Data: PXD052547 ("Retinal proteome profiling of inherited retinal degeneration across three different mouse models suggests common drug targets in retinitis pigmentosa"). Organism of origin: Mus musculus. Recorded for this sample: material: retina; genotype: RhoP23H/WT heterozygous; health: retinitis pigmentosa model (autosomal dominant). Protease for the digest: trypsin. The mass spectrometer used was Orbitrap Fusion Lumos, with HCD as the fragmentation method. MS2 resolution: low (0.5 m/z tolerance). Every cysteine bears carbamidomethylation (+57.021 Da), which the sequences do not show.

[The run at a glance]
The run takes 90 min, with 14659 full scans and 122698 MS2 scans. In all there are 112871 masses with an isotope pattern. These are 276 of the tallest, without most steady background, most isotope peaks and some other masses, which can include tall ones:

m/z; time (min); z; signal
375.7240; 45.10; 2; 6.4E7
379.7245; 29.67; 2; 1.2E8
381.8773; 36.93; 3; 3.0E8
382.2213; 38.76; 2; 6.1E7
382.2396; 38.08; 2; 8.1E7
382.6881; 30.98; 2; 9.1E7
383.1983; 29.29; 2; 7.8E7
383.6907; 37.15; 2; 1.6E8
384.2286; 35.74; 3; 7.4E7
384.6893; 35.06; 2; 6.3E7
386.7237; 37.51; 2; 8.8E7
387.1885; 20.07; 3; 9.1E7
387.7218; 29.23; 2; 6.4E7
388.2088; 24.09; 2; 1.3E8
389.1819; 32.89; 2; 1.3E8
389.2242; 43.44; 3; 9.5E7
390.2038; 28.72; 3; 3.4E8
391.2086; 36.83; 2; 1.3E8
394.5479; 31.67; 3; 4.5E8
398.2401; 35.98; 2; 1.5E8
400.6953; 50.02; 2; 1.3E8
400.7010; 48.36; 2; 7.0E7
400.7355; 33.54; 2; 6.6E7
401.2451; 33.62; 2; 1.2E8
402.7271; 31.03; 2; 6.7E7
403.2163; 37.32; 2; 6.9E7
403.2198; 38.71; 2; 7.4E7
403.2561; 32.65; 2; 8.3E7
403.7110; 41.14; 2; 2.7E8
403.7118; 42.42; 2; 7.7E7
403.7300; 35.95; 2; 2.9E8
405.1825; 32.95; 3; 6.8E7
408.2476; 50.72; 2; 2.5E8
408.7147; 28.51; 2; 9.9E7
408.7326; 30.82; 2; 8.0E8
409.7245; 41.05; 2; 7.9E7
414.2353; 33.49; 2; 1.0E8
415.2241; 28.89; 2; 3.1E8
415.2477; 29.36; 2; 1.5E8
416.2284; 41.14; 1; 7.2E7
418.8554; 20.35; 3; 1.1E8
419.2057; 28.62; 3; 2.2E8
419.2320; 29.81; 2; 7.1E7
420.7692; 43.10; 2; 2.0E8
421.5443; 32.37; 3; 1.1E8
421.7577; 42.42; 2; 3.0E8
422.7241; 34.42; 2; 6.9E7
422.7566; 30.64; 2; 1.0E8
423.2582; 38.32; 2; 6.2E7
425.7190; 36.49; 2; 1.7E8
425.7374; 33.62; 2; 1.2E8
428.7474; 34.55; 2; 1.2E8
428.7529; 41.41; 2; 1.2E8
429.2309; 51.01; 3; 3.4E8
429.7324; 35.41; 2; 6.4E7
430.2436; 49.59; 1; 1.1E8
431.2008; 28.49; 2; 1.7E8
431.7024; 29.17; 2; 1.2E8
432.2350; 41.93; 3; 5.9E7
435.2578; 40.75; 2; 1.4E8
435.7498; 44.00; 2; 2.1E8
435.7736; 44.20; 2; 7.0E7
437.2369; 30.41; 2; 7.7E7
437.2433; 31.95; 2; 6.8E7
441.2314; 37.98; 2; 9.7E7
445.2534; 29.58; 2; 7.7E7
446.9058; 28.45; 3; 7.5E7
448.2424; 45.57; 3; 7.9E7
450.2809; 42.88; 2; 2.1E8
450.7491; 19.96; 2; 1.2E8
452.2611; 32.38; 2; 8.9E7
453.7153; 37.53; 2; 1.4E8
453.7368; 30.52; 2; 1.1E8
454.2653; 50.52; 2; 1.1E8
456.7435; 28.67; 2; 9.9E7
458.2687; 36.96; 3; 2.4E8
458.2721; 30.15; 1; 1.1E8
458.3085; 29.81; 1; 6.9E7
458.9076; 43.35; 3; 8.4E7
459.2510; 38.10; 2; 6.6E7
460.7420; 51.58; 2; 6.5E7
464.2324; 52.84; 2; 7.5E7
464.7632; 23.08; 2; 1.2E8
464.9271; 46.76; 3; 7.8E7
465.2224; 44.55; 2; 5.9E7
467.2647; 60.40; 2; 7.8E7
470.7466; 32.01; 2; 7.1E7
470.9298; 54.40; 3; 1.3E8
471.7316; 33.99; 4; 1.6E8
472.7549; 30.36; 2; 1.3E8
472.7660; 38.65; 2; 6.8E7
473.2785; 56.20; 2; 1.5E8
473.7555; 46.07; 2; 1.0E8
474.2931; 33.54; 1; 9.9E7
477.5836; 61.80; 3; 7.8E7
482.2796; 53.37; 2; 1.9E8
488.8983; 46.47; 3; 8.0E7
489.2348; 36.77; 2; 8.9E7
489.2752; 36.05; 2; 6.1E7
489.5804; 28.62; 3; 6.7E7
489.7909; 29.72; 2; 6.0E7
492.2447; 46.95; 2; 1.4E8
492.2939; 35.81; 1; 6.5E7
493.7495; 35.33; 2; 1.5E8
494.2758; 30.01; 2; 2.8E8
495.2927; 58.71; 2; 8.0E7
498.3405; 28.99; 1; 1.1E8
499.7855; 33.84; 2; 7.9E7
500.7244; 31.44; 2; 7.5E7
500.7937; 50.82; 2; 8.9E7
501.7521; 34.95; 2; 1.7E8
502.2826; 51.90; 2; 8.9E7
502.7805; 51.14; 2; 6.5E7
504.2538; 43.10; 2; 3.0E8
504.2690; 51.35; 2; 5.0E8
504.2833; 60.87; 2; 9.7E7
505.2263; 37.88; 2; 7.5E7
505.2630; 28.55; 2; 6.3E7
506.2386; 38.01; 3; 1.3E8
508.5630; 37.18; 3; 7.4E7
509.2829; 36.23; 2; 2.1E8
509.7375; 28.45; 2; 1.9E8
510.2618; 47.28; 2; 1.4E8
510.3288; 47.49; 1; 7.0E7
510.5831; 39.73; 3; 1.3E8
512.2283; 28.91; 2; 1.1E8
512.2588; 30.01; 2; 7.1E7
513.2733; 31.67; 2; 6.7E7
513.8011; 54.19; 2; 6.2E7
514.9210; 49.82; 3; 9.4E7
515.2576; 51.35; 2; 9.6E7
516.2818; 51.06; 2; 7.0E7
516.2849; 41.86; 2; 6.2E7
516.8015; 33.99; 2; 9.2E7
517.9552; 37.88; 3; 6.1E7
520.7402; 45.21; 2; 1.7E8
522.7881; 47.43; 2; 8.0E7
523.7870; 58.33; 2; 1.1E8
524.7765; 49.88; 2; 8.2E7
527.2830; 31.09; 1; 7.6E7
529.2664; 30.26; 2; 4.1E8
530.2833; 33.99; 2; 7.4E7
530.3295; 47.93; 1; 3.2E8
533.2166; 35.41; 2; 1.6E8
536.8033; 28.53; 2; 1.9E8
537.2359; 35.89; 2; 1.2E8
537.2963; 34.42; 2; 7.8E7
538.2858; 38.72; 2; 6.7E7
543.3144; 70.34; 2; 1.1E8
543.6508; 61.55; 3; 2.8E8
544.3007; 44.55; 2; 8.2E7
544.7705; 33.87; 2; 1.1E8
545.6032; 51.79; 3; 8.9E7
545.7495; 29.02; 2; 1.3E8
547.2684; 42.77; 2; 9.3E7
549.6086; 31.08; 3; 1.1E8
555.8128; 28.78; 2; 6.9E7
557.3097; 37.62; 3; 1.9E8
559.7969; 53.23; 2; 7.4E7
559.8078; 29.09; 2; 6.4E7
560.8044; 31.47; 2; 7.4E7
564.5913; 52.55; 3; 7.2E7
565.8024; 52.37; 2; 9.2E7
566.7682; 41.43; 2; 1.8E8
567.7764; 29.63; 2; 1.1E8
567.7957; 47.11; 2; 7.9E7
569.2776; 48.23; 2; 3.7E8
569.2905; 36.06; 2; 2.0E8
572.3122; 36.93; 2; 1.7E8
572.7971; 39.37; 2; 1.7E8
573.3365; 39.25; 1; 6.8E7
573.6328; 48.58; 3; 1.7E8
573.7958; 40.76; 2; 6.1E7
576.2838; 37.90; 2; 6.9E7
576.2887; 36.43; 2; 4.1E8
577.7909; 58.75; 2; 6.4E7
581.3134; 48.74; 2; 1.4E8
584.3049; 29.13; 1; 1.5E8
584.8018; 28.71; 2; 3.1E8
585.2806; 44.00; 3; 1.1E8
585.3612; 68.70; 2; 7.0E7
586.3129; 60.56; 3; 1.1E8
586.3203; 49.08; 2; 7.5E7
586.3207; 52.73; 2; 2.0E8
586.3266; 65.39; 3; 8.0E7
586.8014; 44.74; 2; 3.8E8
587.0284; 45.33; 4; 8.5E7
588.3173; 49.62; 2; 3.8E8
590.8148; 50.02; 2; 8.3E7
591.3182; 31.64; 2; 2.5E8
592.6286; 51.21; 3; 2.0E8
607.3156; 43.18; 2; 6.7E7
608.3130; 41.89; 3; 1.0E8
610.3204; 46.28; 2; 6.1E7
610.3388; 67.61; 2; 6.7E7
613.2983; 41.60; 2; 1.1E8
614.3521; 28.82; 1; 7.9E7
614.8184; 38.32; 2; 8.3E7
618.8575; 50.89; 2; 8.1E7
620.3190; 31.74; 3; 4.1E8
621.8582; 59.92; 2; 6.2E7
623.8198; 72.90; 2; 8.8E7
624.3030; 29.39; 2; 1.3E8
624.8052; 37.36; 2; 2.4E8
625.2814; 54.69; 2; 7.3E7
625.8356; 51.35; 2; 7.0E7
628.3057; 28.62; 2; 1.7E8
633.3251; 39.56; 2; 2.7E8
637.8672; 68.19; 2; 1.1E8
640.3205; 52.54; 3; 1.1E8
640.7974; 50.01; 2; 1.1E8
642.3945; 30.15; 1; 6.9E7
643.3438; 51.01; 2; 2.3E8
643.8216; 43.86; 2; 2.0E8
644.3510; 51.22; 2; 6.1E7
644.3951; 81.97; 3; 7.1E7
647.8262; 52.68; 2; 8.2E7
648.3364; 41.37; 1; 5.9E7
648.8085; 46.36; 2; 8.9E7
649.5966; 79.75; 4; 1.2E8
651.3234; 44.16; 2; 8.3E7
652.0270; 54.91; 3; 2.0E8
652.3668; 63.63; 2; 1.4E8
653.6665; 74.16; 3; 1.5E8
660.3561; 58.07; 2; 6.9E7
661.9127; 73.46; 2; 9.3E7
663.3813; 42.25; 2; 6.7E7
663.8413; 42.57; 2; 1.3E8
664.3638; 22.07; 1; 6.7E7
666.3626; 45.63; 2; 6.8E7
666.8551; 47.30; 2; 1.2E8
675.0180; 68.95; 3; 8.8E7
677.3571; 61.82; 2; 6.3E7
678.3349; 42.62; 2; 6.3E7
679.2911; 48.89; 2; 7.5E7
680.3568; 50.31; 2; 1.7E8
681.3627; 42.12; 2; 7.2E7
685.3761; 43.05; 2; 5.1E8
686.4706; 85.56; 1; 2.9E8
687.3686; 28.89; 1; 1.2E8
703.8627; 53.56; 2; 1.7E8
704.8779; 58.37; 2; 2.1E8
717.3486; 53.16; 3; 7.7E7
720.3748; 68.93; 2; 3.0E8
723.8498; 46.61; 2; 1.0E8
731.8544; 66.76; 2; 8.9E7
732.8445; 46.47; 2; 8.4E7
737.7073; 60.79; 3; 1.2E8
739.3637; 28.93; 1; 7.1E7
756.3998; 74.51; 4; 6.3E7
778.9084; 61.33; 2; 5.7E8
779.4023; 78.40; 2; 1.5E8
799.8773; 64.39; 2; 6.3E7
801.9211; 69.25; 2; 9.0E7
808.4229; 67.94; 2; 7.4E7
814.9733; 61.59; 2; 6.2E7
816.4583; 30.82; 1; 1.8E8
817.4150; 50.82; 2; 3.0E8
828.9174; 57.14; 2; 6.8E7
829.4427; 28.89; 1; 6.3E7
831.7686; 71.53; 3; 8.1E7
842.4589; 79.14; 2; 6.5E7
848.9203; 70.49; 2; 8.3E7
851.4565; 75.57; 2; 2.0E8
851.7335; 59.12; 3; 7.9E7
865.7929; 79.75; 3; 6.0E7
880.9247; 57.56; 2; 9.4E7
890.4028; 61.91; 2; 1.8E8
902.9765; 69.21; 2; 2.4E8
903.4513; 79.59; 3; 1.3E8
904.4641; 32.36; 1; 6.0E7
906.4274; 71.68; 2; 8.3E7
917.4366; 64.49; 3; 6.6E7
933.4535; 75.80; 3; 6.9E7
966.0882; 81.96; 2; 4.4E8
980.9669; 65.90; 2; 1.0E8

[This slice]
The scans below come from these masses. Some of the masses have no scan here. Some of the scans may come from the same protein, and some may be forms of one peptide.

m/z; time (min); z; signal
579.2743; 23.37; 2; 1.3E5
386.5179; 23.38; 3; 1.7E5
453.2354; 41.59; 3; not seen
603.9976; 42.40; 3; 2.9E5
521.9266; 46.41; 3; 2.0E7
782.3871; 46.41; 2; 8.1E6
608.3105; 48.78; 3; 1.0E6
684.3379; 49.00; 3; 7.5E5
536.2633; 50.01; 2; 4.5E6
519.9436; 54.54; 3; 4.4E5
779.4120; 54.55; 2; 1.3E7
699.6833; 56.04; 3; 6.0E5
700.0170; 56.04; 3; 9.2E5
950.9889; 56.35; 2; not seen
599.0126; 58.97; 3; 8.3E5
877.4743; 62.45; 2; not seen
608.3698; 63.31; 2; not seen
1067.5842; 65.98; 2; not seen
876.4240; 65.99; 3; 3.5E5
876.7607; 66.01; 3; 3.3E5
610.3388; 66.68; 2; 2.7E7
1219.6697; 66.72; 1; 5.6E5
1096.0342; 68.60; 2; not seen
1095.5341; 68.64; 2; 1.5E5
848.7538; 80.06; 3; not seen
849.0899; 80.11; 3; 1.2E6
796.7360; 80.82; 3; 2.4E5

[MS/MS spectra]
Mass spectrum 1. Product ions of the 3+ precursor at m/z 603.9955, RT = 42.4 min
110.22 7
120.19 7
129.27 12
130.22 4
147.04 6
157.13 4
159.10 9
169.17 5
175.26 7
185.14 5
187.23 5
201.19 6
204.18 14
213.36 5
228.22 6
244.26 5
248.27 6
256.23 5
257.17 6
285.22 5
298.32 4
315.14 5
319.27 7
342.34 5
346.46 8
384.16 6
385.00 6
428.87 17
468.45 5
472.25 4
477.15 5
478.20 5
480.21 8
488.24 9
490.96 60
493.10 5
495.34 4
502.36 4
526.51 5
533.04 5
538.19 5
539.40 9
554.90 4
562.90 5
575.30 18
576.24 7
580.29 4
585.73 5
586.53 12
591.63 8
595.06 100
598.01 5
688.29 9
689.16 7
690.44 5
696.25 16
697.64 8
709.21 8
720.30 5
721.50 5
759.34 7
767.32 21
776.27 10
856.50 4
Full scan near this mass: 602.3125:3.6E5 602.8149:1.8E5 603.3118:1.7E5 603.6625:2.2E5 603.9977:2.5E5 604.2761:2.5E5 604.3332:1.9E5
Putative peptide: RPAGGSLGAVSPALSGGQAR picked at isotope +1 (confidence 90%)
Source protein: Ras-related protein Rab-12 (Rab12, P35283)
Assigned peaks:
b9: 767.32
y6: 575.30
y9++: 428.87
b8: 696.25
y7: 688.29
y5: 488.24
y6 iso1: 576.24
y8: 759.34
y13++: 585.73
y9: 856.50
y10++: 472.25

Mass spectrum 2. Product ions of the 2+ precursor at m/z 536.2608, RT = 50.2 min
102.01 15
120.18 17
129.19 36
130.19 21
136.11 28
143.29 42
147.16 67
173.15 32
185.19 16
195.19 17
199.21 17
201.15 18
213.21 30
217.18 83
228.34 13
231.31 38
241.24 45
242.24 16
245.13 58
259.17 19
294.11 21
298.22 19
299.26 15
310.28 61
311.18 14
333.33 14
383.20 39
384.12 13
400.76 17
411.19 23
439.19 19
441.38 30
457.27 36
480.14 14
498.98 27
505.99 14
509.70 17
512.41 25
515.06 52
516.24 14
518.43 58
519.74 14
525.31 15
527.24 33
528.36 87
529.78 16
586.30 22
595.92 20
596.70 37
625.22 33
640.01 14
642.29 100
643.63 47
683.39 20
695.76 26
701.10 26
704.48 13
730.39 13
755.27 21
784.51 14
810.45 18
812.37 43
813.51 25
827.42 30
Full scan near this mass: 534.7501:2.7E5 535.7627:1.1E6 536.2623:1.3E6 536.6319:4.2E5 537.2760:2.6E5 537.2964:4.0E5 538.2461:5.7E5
Putative peptide: DEGSK[Carbamyl]AFFK (confidence 90%); or EEGLNAFYK picked at isotope +1 (confidence 5%)
Source protein: ADP/ATP translocase 2 (Slc25a5, P51881)
Assigned peaks for the leading candidate:
a2: 217.18
y1: 147.16
b2: 245.13
y1-H2O: 129.19
precursor-H2O++: 527.24
y3: 441.38
y7: 827.42
y4: 512.41
y2: 294.11
y5: 683.39
y7-NH3: 810.45
F immonium: 120.18

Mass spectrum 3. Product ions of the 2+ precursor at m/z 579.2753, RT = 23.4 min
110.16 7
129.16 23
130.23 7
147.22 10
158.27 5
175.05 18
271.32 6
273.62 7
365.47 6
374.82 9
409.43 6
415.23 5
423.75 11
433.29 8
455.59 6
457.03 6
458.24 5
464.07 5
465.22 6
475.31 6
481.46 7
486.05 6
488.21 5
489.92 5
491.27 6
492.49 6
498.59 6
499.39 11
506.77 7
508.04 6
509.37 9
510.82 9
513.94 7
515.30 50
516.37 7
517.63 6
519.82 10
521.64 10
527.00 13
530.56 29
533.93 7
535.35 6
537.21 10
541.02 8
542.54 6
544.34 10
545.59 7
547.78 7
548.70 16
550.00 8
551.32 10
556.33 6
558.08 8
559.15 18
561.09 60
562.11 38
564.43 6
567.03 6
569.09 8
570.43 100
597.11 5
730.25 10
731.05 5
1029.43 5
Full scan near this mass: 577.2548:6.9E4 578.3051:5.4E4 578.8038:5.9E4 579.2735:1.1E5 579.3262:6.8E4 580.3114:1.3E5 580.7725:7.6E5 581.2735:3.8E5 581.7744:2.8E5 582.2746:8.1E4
Putative peptide: KGSASCGTSFR (confidence 95%)
Source protein: Wings apart-like protein homolog (Wapl, Q65Z40)
Assigned peaks:
precursor-H2O++: 570.43
y10++: 515.30
y1: 175.05
y10: 1029.43

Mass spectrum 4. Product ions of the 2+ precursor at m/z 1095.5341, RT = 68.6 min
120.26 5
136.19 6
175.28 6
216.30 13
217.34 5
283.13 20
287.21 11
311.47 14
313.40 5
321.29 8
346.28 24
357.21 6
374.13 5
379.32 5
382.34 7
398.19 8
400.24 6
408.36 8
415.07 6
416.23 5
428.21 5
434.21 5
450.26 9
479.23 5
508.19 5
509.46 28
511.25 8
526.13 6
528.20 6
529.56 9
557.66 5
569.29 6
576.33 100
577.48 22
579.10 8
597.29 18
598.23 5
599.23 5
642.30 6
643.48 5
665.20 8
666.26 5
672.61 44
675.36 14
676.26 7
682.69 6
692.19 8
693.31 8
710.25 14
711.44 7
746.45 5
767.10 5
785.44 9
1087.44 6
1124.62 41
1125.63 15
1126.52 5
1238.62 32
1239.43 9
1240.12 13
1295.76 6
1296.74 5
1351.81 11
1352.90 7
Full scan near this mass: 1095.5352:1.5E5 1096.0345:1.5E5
Putative peptide: FYSQAIELNPGNAIYYGNR (confidence 99%)
Source protein: Serine/threonine-protein phosphatase 5 (Ppp5c, Q60676)
Assigned peaks:
y5: 672.61
y10: 1124.62
y11: 1238.62
y4: 509.46
y3: 346.28
a2: 283.13
b5: 597.29
y10 iso1: 1125.63
b2: 311.47
b6: 710.25
y12: 1351.81
y11 iso1: 1239.43
y6: 785.44
b6-NH3: 693.31
b3: 398.19
y12 iso1: 1352.90
b6 iso1: 711.44
a5: 569.29
b4: 526.13
y1: 175.28
Y immonium: 136.19
b4-H2O: 508.19
b5 iso1: 598.23

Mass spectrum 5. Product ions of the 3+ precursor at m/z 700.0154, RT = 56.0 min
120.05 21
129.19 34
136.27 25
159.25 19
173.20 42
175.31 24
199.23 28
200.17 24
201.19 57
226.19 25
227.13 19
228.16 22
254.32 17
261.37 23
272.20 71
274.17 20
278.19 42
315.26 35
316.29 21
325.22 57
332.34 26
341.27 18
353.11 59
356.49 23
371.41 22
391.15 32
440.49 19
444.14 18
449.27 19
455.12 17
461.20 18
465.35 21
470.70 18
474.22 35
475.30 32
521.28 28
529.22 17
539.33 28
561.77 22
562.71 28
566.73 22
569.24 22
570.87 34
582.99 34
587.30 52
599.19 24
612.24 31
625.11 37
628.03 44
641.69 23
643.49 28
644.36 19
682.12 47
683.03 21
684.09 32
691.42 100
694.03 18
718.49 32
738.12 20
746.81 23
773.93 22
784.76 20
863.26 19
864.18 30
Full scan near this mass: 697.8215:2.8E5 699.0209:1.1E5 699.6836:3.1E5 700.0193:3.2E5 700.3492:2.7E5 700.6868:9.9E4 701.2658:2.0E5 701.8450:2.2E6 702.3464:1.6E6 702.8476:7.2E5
Putative peptide: EAAVSASDILQESAIHCPAK picked at isotope +1 (confidence 90%)
Source protein: Protein CUSTOS (Custos, Q3UY34)
Assigned peaks:
b3: 272.20
b2: 201.19
a2: 173.20
y3: 315.26
y1-H2O: 129.19
y10++: 570.87
y4: 475.30
y12++: 684.09
y5: 612.24
y16++: 864.18
precursor-H2O+++: 694.03
b6: 529.22

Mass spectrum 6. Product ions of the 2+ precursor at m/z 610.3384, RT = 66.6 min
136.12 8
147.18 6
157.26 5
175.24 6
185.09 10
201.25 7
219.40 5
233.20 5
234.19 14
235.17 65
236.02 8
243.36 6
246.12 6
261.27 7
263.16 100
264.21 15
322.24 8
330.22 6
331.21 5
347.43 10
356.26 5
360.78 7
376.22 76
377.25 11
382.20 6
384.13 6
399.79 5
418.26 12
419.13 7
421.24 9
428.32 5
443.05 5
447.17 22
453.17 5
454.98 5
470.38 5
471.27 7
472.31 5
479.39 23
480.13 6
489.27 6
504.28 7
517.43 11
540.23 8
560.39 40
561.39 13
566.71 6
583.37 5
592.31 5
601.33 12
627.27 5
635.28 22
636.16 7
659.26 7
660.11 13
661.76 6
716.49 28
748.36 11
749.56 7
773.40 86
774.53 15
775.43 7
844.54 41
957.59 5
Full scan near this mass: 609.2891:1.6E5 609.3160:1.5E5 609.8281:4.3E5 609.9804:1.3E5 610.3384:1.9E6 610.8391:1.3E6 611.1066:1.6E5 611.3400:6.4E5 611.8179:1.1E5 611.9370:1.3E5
Putative peptide: DFLAGGVAAAISK (confidence 99%)
Source protein: ADP/ATP translocase 2 (Slc25a5, P51881)
Assigned peaks:
b2: 263.16
y9: 773.40
b3: 376.22
a2: 235.17
y10: 844.54
y6: 560.39
y8: 716.49
y11++: 479.39
b4: 447.17
y9 iso1: 774.53
y2: 234.19
y4: 418.26
precursor-H2O++: 601.33
b3 iso1: 377.25
y3: 347.43
b5: 504.28
y5: 489.27
y1: 147.18
y11: 957.59

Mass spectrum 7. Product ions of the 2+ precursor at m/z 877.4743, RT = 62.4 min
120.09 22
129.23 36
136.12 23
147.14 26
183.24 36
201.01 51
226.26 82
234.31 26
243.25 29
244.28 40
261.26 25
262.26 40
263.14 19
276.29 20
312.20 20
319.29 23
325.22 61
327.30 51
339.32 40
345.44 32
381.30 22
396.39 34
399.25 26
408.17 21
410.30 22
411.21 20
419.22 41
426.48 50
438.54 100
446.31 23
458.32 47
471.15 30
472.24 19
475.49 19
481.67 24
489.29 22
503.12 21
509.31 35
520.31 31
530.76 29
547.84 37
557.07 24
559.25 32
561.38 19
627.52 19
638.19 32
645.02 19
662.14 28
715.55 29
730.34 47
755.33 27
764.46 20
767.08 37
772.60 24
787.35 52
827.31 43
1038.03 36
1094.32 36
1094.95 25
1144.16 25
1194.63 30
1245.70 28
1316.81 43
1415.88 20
Putative peptide: LPQVAEEISGPLTSANK (confidence 99%)
Source protein: Flotillin-1 (Flot1, O08917)
Assigned peaks:
y8: 787.35
y7: 730.34
y13: 1316.81
y4: 419.22
b3: 339.32
a2: 183.24
y1-H2O: 129.23
b5: 509.31
b6: 638.19
y11++: 559.25
y5: 520.31
y2-H2O: 243.25
y12: 1245.70
y1: 147.14
y2: 261.26
y15++: 772.60
a4: 410.30
y5-NH3: 503.12
y14: 1415.88

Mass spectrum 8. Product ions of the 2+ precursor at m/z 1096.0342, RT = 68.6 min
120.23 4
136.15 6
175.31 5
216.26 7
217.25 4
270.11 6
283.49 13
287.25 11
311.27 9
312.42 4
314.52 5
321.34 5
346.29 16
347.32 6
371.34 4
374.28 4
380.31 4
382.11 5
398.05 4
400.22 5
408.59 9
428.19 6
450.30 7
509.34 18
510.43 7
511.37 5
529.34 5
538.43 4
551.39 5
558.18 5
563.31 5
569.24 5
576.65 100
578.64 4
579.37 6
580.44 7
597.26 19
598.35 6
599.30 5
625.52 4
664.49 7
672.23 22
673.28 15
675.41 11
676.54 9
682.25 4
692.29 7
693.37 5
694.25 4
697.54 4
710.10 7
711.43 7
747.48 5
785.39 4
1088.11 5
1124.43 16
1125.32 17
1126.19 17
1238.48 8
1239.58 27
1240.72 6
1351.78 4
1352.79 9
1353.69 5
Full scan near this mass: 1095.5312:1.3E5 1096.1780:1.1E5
Putative peptide: FYSQAIELNPGN[Deamidated]AIYYGNR (confidence 40%); or FYSQAIELNPGNAIYYGNR picked at isotope +1 (confidence 35%); or FYSQAIELN[Deamidated]PGNAIYYGNR (confidence 15%)
Source protein: Serine/threonine-protein phosphatase 5 (Ppp5c, Q60676)
Assigned peaks for the leading candidate:
y11: 1239.58
y5: 672.23
b5: 597.26
y4: 509.34
y10: 1125.32
y3: 346.29
y12: 1352.79
b2: 311.27
y4 iso1: 510.43
b5-NH3: 580.44
b6-H2O: 692.29
b5 iso1: 598.35
y11 iso1: 1240.72
Y immonium: 136.15
b5-H2O: 579.37
a5: 569.24
y12 iso1: 1353.69
y10++: 563.31
y1: 175.31
b3-H2O: 380.31
y6: 785.39
a6: 682.25
b3: 398.05

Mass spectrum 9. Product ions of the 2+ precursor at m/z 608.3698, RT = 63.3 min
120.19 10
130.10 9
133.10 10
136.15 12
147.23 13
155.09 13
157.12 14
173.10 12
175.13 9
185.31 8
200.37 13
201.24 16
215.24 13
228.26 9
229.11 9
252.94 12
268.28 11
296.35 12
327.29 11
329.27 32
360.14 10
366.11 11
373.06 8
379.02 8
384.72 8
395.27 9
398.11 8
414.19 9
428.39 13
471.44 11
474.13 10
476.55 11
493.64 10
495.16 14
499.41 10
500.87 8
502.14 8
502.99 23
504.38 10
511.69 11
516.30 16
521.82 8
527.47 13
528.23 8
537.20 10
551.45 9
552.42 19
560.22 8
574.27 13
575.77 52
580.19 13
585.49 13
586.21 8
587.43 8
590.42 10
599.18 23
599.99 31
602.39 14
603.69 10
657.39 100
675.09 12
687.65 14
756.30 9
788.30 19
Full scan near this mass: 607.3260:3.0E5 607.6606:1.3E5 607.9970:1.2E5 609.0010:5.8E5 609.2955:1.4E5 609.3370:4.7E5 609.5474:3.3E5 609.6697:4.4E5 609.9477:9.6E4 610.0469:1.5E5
Putative peptide: ISLNTLTLNVK (confidence 90%)
Source protein: Flotillin-1 (Flot1, O08917)
Assigned peaks:
b2: 201.24
y6: 687.65
y5: 574.27
y1: 147.23
b4: 428.39
b3-H2O: 296.35
a2: 173.10
y3: 360.14
y2-H2O: 228.26

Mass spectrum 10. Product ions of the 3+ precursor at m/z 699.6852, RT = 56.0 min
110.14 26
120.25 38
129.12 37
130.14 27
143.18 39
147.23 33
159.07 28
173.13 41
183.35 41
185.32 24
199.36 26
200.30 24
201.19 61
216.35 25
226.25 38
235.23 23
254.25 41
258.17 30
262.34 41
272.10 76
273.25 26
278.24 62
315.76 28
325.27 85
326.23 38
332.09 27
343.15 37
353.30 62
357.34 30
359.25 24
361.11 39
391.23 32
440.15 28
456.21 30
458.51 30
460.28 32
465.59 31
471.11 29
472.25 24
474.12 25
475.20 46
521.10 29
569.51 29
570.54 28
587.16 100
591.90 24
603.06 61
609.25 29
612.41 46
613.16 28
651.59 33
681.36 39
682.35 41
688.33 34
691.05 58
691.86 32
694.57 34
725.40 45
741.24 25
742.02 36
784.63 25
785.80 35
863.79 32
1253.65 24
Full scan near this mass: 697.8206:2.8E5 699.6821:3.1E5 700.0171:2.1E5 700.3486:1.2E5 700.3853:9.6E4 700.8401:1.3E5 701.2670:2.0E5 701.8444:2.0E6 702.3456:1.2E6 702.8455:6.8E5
Putative peptide: EAAVSASDILQESAIHCPAK (confidence 99%)
Source protein: Protein CUSTOS (Custos, Q3UY34)
Assigned peaks:
b3: 272.10
b2: 201.19
y5: 612.41
y4: 475.20
y6: 725.40
a2: 173.13
y1-H2O: 129.12
b13++: 651.59
y1: 147.23
y16++: 863.79
b5-H2O: 440.15
H immonium: 110.14
y13++: 741.24
y11: 1253.65

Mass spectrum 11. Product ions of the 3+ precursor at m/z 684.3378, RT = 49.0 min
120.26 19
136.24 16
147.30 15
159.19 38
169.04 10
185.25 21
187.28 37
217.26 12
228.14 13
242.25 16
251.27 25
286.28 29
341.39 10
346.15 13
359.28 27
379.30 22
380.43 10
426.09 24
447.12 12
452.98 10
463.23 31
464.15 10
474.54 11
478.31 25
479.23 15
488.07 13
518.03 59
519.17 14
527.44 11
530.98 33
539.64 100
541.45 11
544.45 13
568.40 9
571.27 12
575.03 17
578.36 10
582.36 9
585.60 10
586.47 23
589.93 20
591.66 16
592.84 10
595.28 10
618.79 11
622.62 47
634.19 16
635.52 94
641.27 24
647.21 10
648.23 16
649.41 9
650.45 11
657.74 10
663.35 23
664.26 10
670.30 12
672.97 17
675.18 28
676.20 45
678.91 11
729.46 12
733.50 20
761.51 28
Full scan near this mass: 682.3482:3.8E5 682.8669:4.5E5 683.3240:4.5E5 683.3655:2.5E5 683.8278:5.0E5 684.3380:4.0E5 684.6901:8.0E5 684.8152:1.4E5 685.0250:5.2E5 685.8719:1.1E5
Putative peptide: LHQVYFDAPSCVK[Carbamyl]GGTTK (confidence 80%); or LHQVYFDAPSCVKGGTTK[Carbamyl] (confidence 5%)
Source protein: Synaptophysin (Syp, Q62277)
Assigned peaks for the leading candidate:
y10++: 539.64
y5: 463.23
b4: 478.31
b2: 251.27
b5: 641.27
b3: 379.30
y7: 733.50
F immonium: 120.26
y11++: 575.03
Y immonium: 136.24
y1: 147.30
y5 iso1: 464.15

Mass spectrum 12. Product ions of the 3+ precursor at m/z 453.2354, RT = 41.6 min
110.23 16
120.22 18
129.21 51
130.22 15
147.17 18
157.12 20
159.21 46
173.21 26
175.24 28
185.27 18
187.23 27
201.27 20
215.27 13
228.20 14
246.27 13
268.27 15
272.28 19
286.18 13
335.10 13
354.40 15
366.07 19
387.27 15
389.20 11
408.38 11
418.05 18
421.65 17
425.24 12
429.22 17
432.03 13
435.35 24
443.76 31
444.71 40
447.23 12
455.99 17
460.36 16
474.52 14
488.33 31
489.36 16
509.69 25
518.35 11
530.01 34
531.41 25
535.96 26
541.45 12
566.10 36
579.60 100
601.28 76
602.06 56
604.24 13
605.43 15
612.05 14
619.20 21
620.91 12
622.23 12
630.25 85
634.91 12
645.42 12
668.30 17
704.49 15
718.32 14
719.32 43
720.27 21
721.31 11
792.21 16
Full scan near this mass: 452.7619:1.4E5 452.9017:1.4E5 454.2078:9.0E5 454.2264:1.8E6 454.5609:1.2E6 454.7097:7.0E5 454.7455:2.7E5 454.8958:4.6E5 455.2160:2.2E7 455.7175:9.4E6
Putative peptide: VTSCLEHALTAR (confidence 99%)
Source protein: Retinol dehydrogenase 5 (Rdh5, O55240)
Assigned peaks:
y10++: 579.60
y11++: 630.25
y1: 175.24
a2: 173.21
y9++: 535.96
y5: 531.41
b2: 201.27
y8++: 455.99
y4: 460.36
H immonium: 110.23
y2-H2O: 228.20
y6++: 335.10
y2: 246.27

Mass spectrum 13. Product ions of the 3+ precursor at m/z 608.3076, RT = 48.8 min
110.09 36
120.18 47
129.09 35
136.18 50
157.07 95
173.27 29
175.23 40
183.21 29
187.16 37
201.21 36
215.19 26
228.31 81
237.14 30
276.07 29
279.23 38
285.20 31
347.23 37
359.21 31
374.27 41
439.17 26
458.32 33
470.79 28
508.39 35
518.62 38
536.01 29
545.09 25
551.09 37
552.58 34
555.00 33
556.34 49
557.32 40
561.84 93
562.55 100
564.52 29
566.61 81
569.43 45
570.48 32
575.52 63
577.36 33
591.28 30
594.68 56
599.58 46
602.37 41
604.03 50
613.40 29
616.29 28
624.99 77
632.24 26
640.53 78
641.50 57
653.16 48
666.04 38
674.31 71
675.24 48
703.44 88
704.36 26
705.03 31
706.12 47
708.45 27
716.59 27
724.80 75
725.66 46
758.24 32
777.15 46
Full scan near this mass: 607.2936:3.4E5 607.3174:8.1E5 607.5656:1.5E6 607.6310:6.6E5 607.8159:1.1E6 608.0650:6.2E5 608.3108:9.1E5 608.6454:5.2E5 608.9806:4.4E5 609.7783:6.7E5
Putative peptide: VGAFTVVCK[Carbamyl]DAEEAKR (confidence 70%)
Source protein: Aspartate aminotransferase, mitochondrial (Got2, P05202), if the peptide is right
Assigned peaks:
b2 or y1-H2O: 157.07
y6: 703.44
b3: 228.31
y10++: 624.99
y11++ or b7: 674.31
F immonium: 120.18
precursor-H2O+++: 602.37
y3: 374.27
y1: 175.23
a2: 129.09
b13-H2O++ or y12-NH3++: 716.59
y6 iso1: 704.36
y5: 632.24

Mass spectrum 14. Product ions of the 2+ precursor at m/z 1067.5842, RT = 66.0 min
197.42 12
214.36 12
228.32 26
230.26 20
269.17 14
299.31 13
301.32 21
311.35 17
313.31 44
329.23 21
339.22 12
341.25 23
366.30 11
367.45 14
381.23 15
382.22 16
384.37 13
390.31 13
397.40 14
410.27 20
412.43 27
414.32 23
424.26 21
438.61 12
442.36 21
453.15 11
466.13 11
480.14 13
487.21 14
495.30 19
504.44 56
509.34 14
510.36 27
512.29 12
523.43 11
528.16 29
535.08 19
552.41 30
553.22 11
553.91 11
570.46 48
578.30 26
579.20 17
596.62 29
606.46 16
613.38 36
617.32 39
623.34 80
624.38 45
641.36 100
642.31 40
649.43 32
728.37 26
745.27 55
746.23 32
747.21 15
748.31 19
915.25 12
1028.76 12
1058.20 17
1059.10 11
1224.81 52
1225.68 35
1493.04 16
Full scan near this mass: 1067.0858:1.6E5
Putative peptide: LGGLTQAPGN[Deamidated]PVLAVQINQDK (confidence 50%); or LGGLTQAPGNPVLAVQINQDK picked at isotope +1 (confidence 40%)
Source protein: Splicing factor U2AF 65 kDa subunit (U2af2, P26369)
Assigned peaks for the leading candidate:
b7: 641.36
b7-H2O: 623.34
y4: 504.44
y6: 745.27
y11: 1224.81
b6: 570.46
a4: 313.31
b7 iso1: 642.31
y5: 617.32
y11 iso1: 1225.68
y6 iso1: 746.23
b6-H2O: 552.41
b3: 228.32
y6-NH3: 728.37
a5: 414.32
b4: 341.25
b5-H2O: 424.26
b5: 442.36
y4-NH3: 487.21
y3: 390.31
y9: 1028.76

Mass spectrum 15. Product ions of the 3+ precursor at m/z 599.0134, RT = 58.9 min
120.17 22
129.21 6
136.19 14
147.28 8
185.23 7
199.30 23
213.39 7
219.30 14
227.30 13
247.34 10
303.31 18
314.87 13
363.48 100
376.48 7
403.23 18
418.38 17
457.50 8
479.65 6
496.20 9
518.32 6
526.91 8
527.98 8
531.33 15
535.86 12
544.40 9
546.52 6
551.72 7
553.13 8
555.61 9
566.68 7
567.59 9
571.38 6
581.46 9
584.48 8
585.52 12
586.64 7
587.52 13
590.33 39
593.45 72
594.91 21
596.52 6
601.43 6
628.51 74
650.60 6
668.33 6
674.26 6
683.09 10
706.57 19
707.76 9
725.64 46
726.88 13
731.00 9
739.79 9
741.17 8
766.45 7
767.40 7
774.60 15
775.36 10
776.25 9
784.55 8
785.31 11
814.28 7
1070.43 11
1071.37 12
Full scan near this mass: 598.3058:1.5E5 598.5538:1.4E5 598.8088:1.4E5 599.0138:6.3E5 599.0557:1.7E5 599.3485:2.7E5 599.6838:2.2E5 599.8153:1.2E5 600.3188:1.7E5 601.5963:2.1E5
Putative peptide: ILIRPLYSNPPLN[Deamidated]GAR (confidence 90%)
Source protein: Aspartate aminotransferase, mitochondrial (Got2, P05202)
Assigned peaks:
y7++: 363.48
y6: 628.51
y7: 725.64
a2: 199.30
b6: 706.57
y3: 303.31
y4: 418.38
y5: 531.33
Y immonium: 136.19
b2: 227.30
y6++: 314.87
b9++: 535.86
y14++: 785.31
b6 iso1: 707.76
b9-H2O++: 526.91
b10++: 584.48
y12++: 650.60

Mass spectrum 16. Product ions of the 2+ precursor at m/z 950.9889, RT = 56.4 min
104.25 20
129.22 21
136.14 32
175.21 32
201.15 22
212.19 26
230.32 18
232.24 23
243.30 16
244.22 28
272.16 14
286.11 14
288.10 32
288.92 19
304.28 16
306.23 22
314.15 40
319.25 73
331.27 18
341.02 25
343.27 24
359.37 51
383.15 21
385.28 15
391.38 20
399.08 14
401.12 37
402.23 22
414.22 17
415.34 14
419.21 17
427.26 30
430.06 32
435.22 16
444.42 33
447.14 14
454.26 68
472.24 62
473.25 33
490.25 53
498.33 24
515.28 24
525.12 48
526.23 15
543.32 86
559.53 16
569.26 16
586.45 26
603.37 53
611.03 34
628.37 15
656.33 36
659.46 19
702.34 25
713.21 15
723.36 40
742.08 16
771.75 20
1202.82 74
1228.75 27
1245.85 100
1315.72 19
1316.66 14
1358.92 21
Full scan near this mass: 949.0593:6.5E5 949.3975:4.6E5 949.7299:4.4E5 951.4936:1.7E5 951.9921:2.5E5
Putative peptide: ASAELALGENNEVLK[Carbamyl]SGR (confidence 90%)
Source protein: Aspartate aminotransferase, mitochondrial (Got2, P05202)
Assigned peaks:
y11: 1245.85
b6: 543.32
y3: 319.25
b5-H2O: 454.26
b5: 472.24
y5: 603.37
y4: 490.25
b4: 359.37
b7: 656.33
y1: 175.21
b3-H2O: 212.19
y6: 702.34
a6: 515.28
y2: 232.24
a4: 331.27
a7: 628.37

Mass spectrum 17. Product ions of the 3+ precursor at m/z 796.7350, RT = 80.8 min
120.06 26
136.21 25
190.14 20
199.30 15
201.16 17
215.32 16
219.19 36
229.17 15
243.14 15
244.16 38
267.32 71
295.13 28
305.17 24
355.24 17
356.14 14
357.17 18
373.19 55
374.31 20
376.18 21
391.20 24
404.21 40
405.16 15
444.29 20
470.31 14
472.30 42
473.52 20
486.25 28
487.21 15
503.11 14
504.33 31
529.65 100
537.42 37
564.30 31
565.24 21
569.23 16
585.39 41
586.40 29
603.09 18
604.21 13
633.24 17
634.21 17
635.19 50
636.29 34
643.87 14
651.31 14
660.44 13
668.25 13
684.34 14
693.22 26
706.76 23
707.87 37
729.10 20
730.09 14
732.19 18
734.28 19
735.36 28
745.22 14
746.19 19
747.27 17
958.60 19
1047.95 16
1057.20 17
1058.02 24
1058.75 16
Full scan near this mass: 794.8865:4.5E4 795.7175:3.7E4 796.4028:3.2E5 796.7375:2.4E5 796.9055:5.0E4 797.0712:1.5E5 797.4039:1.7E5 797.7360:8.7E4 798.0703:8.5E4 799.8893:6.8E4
Putative peptide: SGVEVLFNELEIPVEEHSFGR picked at isotope +1 (confidence 70%)
Source protein: Unconventional myosin-Ib (Myo1b, P46735), if the peptide is right
Assigned peaks:
b4: 373.19
b5: 472.30
b6: 585.39
b3: 244.16
F immonium: 120.06
y10+++: 391.20
y12++: 706.76
b4 iso1: 374.31
y16++ or b9-NH3: 958.60
y6 or b7: 732.19
b4-H2O: 355.24

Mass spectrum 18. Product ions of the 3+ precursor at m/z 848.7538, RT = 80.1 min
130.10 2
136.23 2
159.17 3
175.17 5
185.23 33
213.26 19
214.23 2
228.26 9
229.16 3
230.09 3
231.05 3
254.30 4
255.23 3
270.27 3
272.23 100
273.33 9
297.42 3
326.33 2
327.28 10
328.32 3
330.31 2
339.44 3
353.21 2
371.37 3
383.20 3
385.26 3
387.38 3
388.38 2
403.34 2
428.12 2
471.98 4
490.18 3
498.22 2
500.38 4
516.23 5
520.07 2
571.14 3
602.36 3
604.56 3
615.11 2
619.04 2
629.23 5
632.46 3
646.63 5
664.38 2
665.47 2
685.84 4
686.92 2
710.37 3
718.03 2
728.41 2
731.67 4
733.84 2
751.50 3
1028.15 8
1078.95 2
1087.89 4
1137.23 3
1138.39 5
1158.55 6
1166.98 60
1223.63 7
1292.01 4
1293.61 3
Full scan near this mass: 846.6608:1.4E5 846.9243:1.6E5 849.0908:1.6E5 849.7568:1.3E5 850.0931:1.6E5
Putative peptide: VLGTEDLYDYIDKYNIELDPR (confidence 99%)
Source protein: Casein kinase II subunit alpha (Csnk2a1, Q60737)
Assigned peaks:
y2: 272.23
y19++: 1166.98
a2: 185.23
b2: 213.26
y1: 175.17
b3: 270.27
b19++: 1137.23
b4: 371.37
y3: 387.38
b7: 728.41
Y immonium: 136.23

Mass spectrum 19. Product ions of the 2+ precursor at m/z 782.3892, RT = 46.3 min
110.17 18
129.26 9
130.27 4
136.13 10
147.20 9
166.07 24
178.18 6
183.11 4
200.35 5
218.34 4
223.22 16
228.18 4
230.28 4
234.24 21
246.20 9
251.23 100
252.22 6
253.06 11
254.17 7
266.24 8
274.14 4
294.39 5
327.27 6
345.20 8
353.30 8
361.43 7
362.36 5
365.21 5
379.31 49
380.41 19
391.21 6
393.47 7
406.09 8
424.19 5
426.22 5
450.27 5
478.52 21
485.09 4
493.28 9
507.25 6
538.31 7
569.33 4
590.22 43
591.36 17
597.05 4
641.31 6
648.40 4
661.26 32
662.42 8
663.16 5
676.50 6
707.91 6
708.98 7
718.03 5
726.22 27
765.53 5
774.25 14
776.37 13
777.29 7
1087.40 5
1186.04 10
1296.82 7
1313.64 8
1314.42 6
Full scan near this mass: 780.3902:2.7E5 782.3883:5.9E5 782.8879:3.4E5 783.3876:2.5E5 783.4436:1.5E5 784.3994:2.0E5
Putative peptide: LHQVYFDAPSCVK (confidence 99%)
Source protein: Synaptophysin (Syp, Q62277)
Assigned peaks:
b2: 251.23
b3: 379.31
y5: 590.22
y6: 661.26
y12++: 726.22
b4: 478.52
H immonium: 110.17
y5 iso1: 591.36
a2: 223.22
precursor-NH3++: 774.25
y7: 776.37
Y immonium: 136.13
y1: 147.20
y1-H2O: 129.26
y4: 493.28
y2: 246.20
y3: 406.09
y11: 1313.64
y6 iso1: 662.42
y7 iso1: 777.29
b5: 641.31
a4: 450.27
y2-H2O: 228.18

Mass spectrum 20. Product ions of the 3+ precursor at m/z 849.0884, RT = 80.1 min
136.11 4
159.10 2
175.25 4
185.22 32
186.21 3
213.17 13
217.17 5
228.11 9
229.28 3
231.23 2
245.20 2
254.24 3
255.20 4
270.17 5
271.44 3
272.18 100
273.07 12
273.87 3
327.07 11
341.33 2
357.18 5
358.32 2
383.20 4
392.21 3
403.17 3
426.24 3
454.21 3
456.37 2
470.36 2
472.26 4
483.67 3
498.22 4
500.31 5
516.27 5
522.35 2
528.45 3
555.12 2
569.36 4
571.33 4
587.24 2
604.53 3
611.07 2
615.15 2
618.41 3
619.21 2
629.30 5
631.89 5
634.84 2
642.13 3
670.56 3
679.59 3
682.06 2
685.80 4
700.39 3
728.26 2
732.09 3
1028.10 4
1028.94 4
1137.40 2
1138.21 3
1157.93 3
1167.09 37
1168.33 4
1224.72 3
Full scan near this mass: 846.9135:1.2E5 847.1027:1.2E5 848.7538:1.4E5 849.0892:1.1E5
Putative peptide: VLGTEDLYDYIDKYNIELDPR picked at isotope +1 (confidence 45%); or VLGTEDLYDYIDKYN[Deamidated]IELDPR (confidence 35%)
Source protein: Casein kinase II subunit alpha (Csnk2a1, Q60737), if the peptide is right
Assigned peaks for the leading candidate:
y2: 272.18
a2: 185.22
b2: 213.17
y5: 629.30
y10++: 631.89
b3: 270.17
Y immonium: 136.11
y1: 175.25
y2-NH3: 255.20
y18++: 1138.21

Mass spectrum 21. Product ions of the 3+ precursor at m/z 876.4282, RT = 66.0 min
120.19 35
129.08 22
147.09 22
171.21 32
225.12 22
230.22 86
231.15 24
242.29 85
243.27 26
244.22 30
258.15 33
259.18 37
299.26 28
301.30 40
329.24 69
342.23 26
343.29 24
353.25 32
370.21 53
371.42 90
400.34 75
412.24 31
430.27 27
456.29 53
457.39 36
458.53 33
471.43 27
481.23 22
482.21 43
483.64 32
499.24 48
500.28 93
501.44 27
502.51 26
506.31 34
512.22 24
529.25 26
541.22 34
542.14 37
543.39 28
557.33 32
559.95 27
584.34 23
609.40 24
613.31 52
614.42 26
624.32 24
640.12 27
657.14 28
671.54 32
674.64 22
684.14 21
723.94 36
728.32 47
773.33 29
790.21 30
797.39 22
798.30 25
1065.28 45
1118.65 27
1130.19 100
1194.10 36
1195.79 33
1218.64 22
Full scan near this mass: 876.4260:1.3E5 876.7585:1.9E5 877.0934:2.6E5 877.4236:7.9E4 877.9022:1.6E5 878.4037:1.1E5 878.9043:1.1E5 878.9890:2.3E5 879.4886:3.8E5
Putative peptide: AGLQEGDQVLAVNDVDFQDIEHSK (confidence 99%)
Source protein: PDZ domain-containing protein 11 (Pdzd11, Q9CZG9)
Assigned peaks:
y4: 500.28
b3: 242.29
b4: 370.21
y5: 613.31
b5: 499.24
y6: 728.32
y19++: 1065.28
y12++: 723.94
F immonium: 120.19
y13++: 773.33
y9++: 559.95
y4 iso1: 501.44
y9: 1118.65
y5 iso1: 614.42
a4: 342.23
y10++: 609.40
y1: 147.09
b2: 129.08
b5-H2O: 481.23

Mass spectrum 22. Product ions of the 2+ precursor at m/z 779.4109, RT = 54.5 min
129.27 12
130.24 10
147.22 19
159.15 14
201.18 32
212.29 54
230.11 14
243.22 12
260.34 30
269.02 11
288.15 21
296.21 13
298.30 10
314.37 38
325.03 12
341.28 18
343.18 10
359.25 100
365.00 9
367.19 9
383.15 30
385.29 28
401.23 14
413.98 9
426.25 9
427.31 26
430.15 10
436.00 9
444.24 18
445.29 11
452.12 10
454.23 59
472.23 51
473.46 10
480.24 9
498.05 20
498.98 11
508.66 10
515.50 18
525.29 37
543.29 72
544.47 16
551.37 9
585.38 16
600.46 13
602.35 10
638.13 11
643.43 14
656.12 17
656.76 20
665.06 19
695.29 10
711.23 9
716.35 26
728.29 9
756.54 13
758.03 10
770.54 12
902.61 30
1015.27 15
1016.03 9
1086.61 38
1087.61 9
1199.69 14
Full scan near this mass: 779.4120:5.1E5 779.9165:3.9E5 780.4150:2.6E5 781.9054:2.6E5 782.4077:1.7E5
Against scan 16, the neutral mass is about 343.16 Da lighter. Shared peaks include scan 16's b5 and b6. Moved by the same mass: scan 16's y4 to 147.22 (y1 here), y5 to 260.34 (y2 here), y11 to 902.61 (y8 here).
Putative peptide: ASAELALGENNEVLK (confidence 99%)
Source protein: Aspartate aminotransferase, mitochondrial (Got2, P05202)
Assigned peaks:
y3 or b4: 359.25
b6: 543.29
b5-H2O: 454.23
b3-H2O: 212.29
b5: 472.23
y10: 1086.61
b6-H2O: 525.29
y2: 260.34
y8: 902.61
y6: 716.35
y12++: 665.06
y1: 147.22
a5: 444.24
b4-H2O or y3-H2O: 341.28
b6 iso1: 544.47
y5-NH3: 585.38
b2: 159.15
b3: 230.11
y11 or b12: 1199.69
y11++: 600.46
precursor-H2O++: 770.54
y2-NH3: 243.22
b8-H2O: 695.29
y5: 602.35
y10 iso1: 1087.61

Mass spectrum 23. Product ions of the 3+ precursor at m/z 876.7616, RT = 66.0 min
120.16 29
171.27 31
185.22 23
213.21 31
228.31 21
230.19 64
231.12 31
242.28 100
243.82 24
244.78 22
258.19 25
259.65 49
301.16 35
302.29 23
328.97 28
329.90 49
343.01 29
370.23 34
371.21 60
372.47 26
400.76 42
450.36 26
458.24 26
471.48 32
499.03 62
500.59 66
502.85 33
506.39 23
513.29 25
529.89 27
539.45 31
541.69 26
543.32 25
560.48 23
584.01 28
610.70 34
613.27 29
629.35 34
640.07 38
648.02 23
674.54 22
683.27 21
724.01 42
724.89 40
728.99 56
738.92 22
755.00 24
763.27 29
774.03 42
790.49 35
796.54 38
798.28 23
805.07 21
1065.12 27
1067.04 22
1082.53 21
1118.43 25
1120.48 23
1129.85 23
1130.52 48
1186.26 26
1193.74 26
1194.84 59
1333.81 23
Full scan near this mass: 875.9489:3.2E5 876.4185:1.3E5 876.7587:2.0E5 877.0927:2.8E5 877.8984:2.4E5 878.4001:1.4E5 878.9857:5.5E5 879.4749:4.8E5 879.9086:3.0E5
Putative peptide: AGLQEGDQVLAVNDVDFQDIEHSK picked at isotope +1 (confidence 85%)
Source protein: PDZ domain-containing protein 11 (Pdzd11, Q9CZG9)
Assigned peaks:
b3: 242.28
y3: 371.21
y12++: 724.01
b4: 370.23
y16+++: 610.70
F immonium: 120.16
y5: 613.27
y21++: 1193.74
y9: 1118.43
b10++: 506.39
y20++: 1129.85
b11: 1082.53

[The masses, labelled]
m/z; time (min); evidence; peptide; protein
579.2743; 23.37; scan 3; KGSASCGTSFR; Wapl
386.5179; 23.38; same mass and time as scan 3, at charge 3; KGSASCGTSFR; Wapl
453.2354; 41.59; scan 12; VTSCLEHALTAR; Rdh5
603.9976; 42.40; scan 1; RPAGGSLGAVSPALSGGQAR picked at isotope +1; Rab12
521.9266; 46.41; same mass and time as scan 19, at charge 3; LHQVYFDAPSCVK; Syp
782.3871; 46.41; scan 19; LHQVYFDAPSCVK; Syp
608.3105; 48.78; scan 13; VGAFTVVCK[Carbamyl]DAEEAKR (uncertain); Got2, if the peptide is right
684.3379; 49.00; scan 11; LHQVYFDAPSCVK[Carbamyl]GGTTK (site uncertain); Syp
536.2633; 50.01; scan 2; DEGSK[Carbamyl]AFFK; Slc25a5
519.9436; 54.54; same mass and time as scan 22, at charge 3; ASAELALGENNEVLK; Got2
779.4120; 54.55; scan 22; ASAELALGENNEVLK; Got2
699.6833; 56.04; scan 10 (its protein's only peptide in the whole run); EAAVSASDILQESAIHCPAK; Custos (rests on one peptide)
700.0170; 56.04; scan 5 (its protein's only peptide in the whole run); EAAVSASDILQESAIHCPAK picked at isotope +1; Custos (rests on one peptide)
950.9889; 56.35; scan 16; ASAELALGENNEVLK[Carbamyl]SGR; Got2
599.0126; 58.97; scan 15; ILIRPLYSNPPLN[Deamidated]GAR; Got2
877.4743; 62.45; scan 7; LPQVAEEISGPLTSANK; Flot1
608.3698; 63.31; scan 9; ISLNTLTLNVK; Flot1
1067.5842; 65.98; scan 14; LGGLTQAPGN[Deamidated]PVLAVQINQDK (uncertain); U2af2
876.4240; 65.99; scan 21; AGLQEGDQVLAVNDVDFQDIEHSK; Pdzd11
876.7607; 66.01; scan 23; AGLQEGDQVLAVNDVDFQDIEHSK picked at isotope +1; Pdzd11
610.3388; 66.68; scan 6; DFLAGGVAAAISK; Slc25a5
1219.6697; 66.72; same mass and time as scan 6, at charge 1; DFLAGGVAAAISK; Slc25a5
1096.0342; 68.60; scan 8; FYSQAIELNPGN[Deamidated]AIYYGNR (modification uncertain); Ppp5c
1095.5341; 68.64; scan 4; FYSQAIELNPGNAIYYGNR; Ppp5c
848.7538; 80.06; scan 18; VLGTEDLYDYIDKYNIELDPR; Csnk2a1
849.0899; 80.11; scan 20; VLGTEDLYDYIDKYNIELDPR picked at isotope +1 (only a guess); Csnk2a1, if the peptide is right
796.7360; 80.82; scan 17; SGVEVLFNELEIPVEEHSFGR picked at isotope +1 (uncertain); Myo1b, if the peptide is right

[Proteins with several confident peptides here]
- Scans 2 and 6: 2 peptides of ADP/ATP translocase 2 (Slc25a5, P51881). These scans cover residues 11-23 and 264-272 of its 298 residues.
- Scans 7 and 9: 2 peptides of Flotillin-1 (Flot1, O08917). These scans cover residues 41-51 and 361-377 of its 428 residues.
- Scans 11 and 19: 2 peptides of Synaptophysin (Syp, Q62277). These scans cover residues 77-94 of its 314 residues.
- Scans 15, 16 and 22: 3 peptides of Aspartate aminotransferase, mitochondrial (Got2, P05202). These scans cover residues 108-125 and 310-325 of its 430 residues. Scan 13 may belong here too.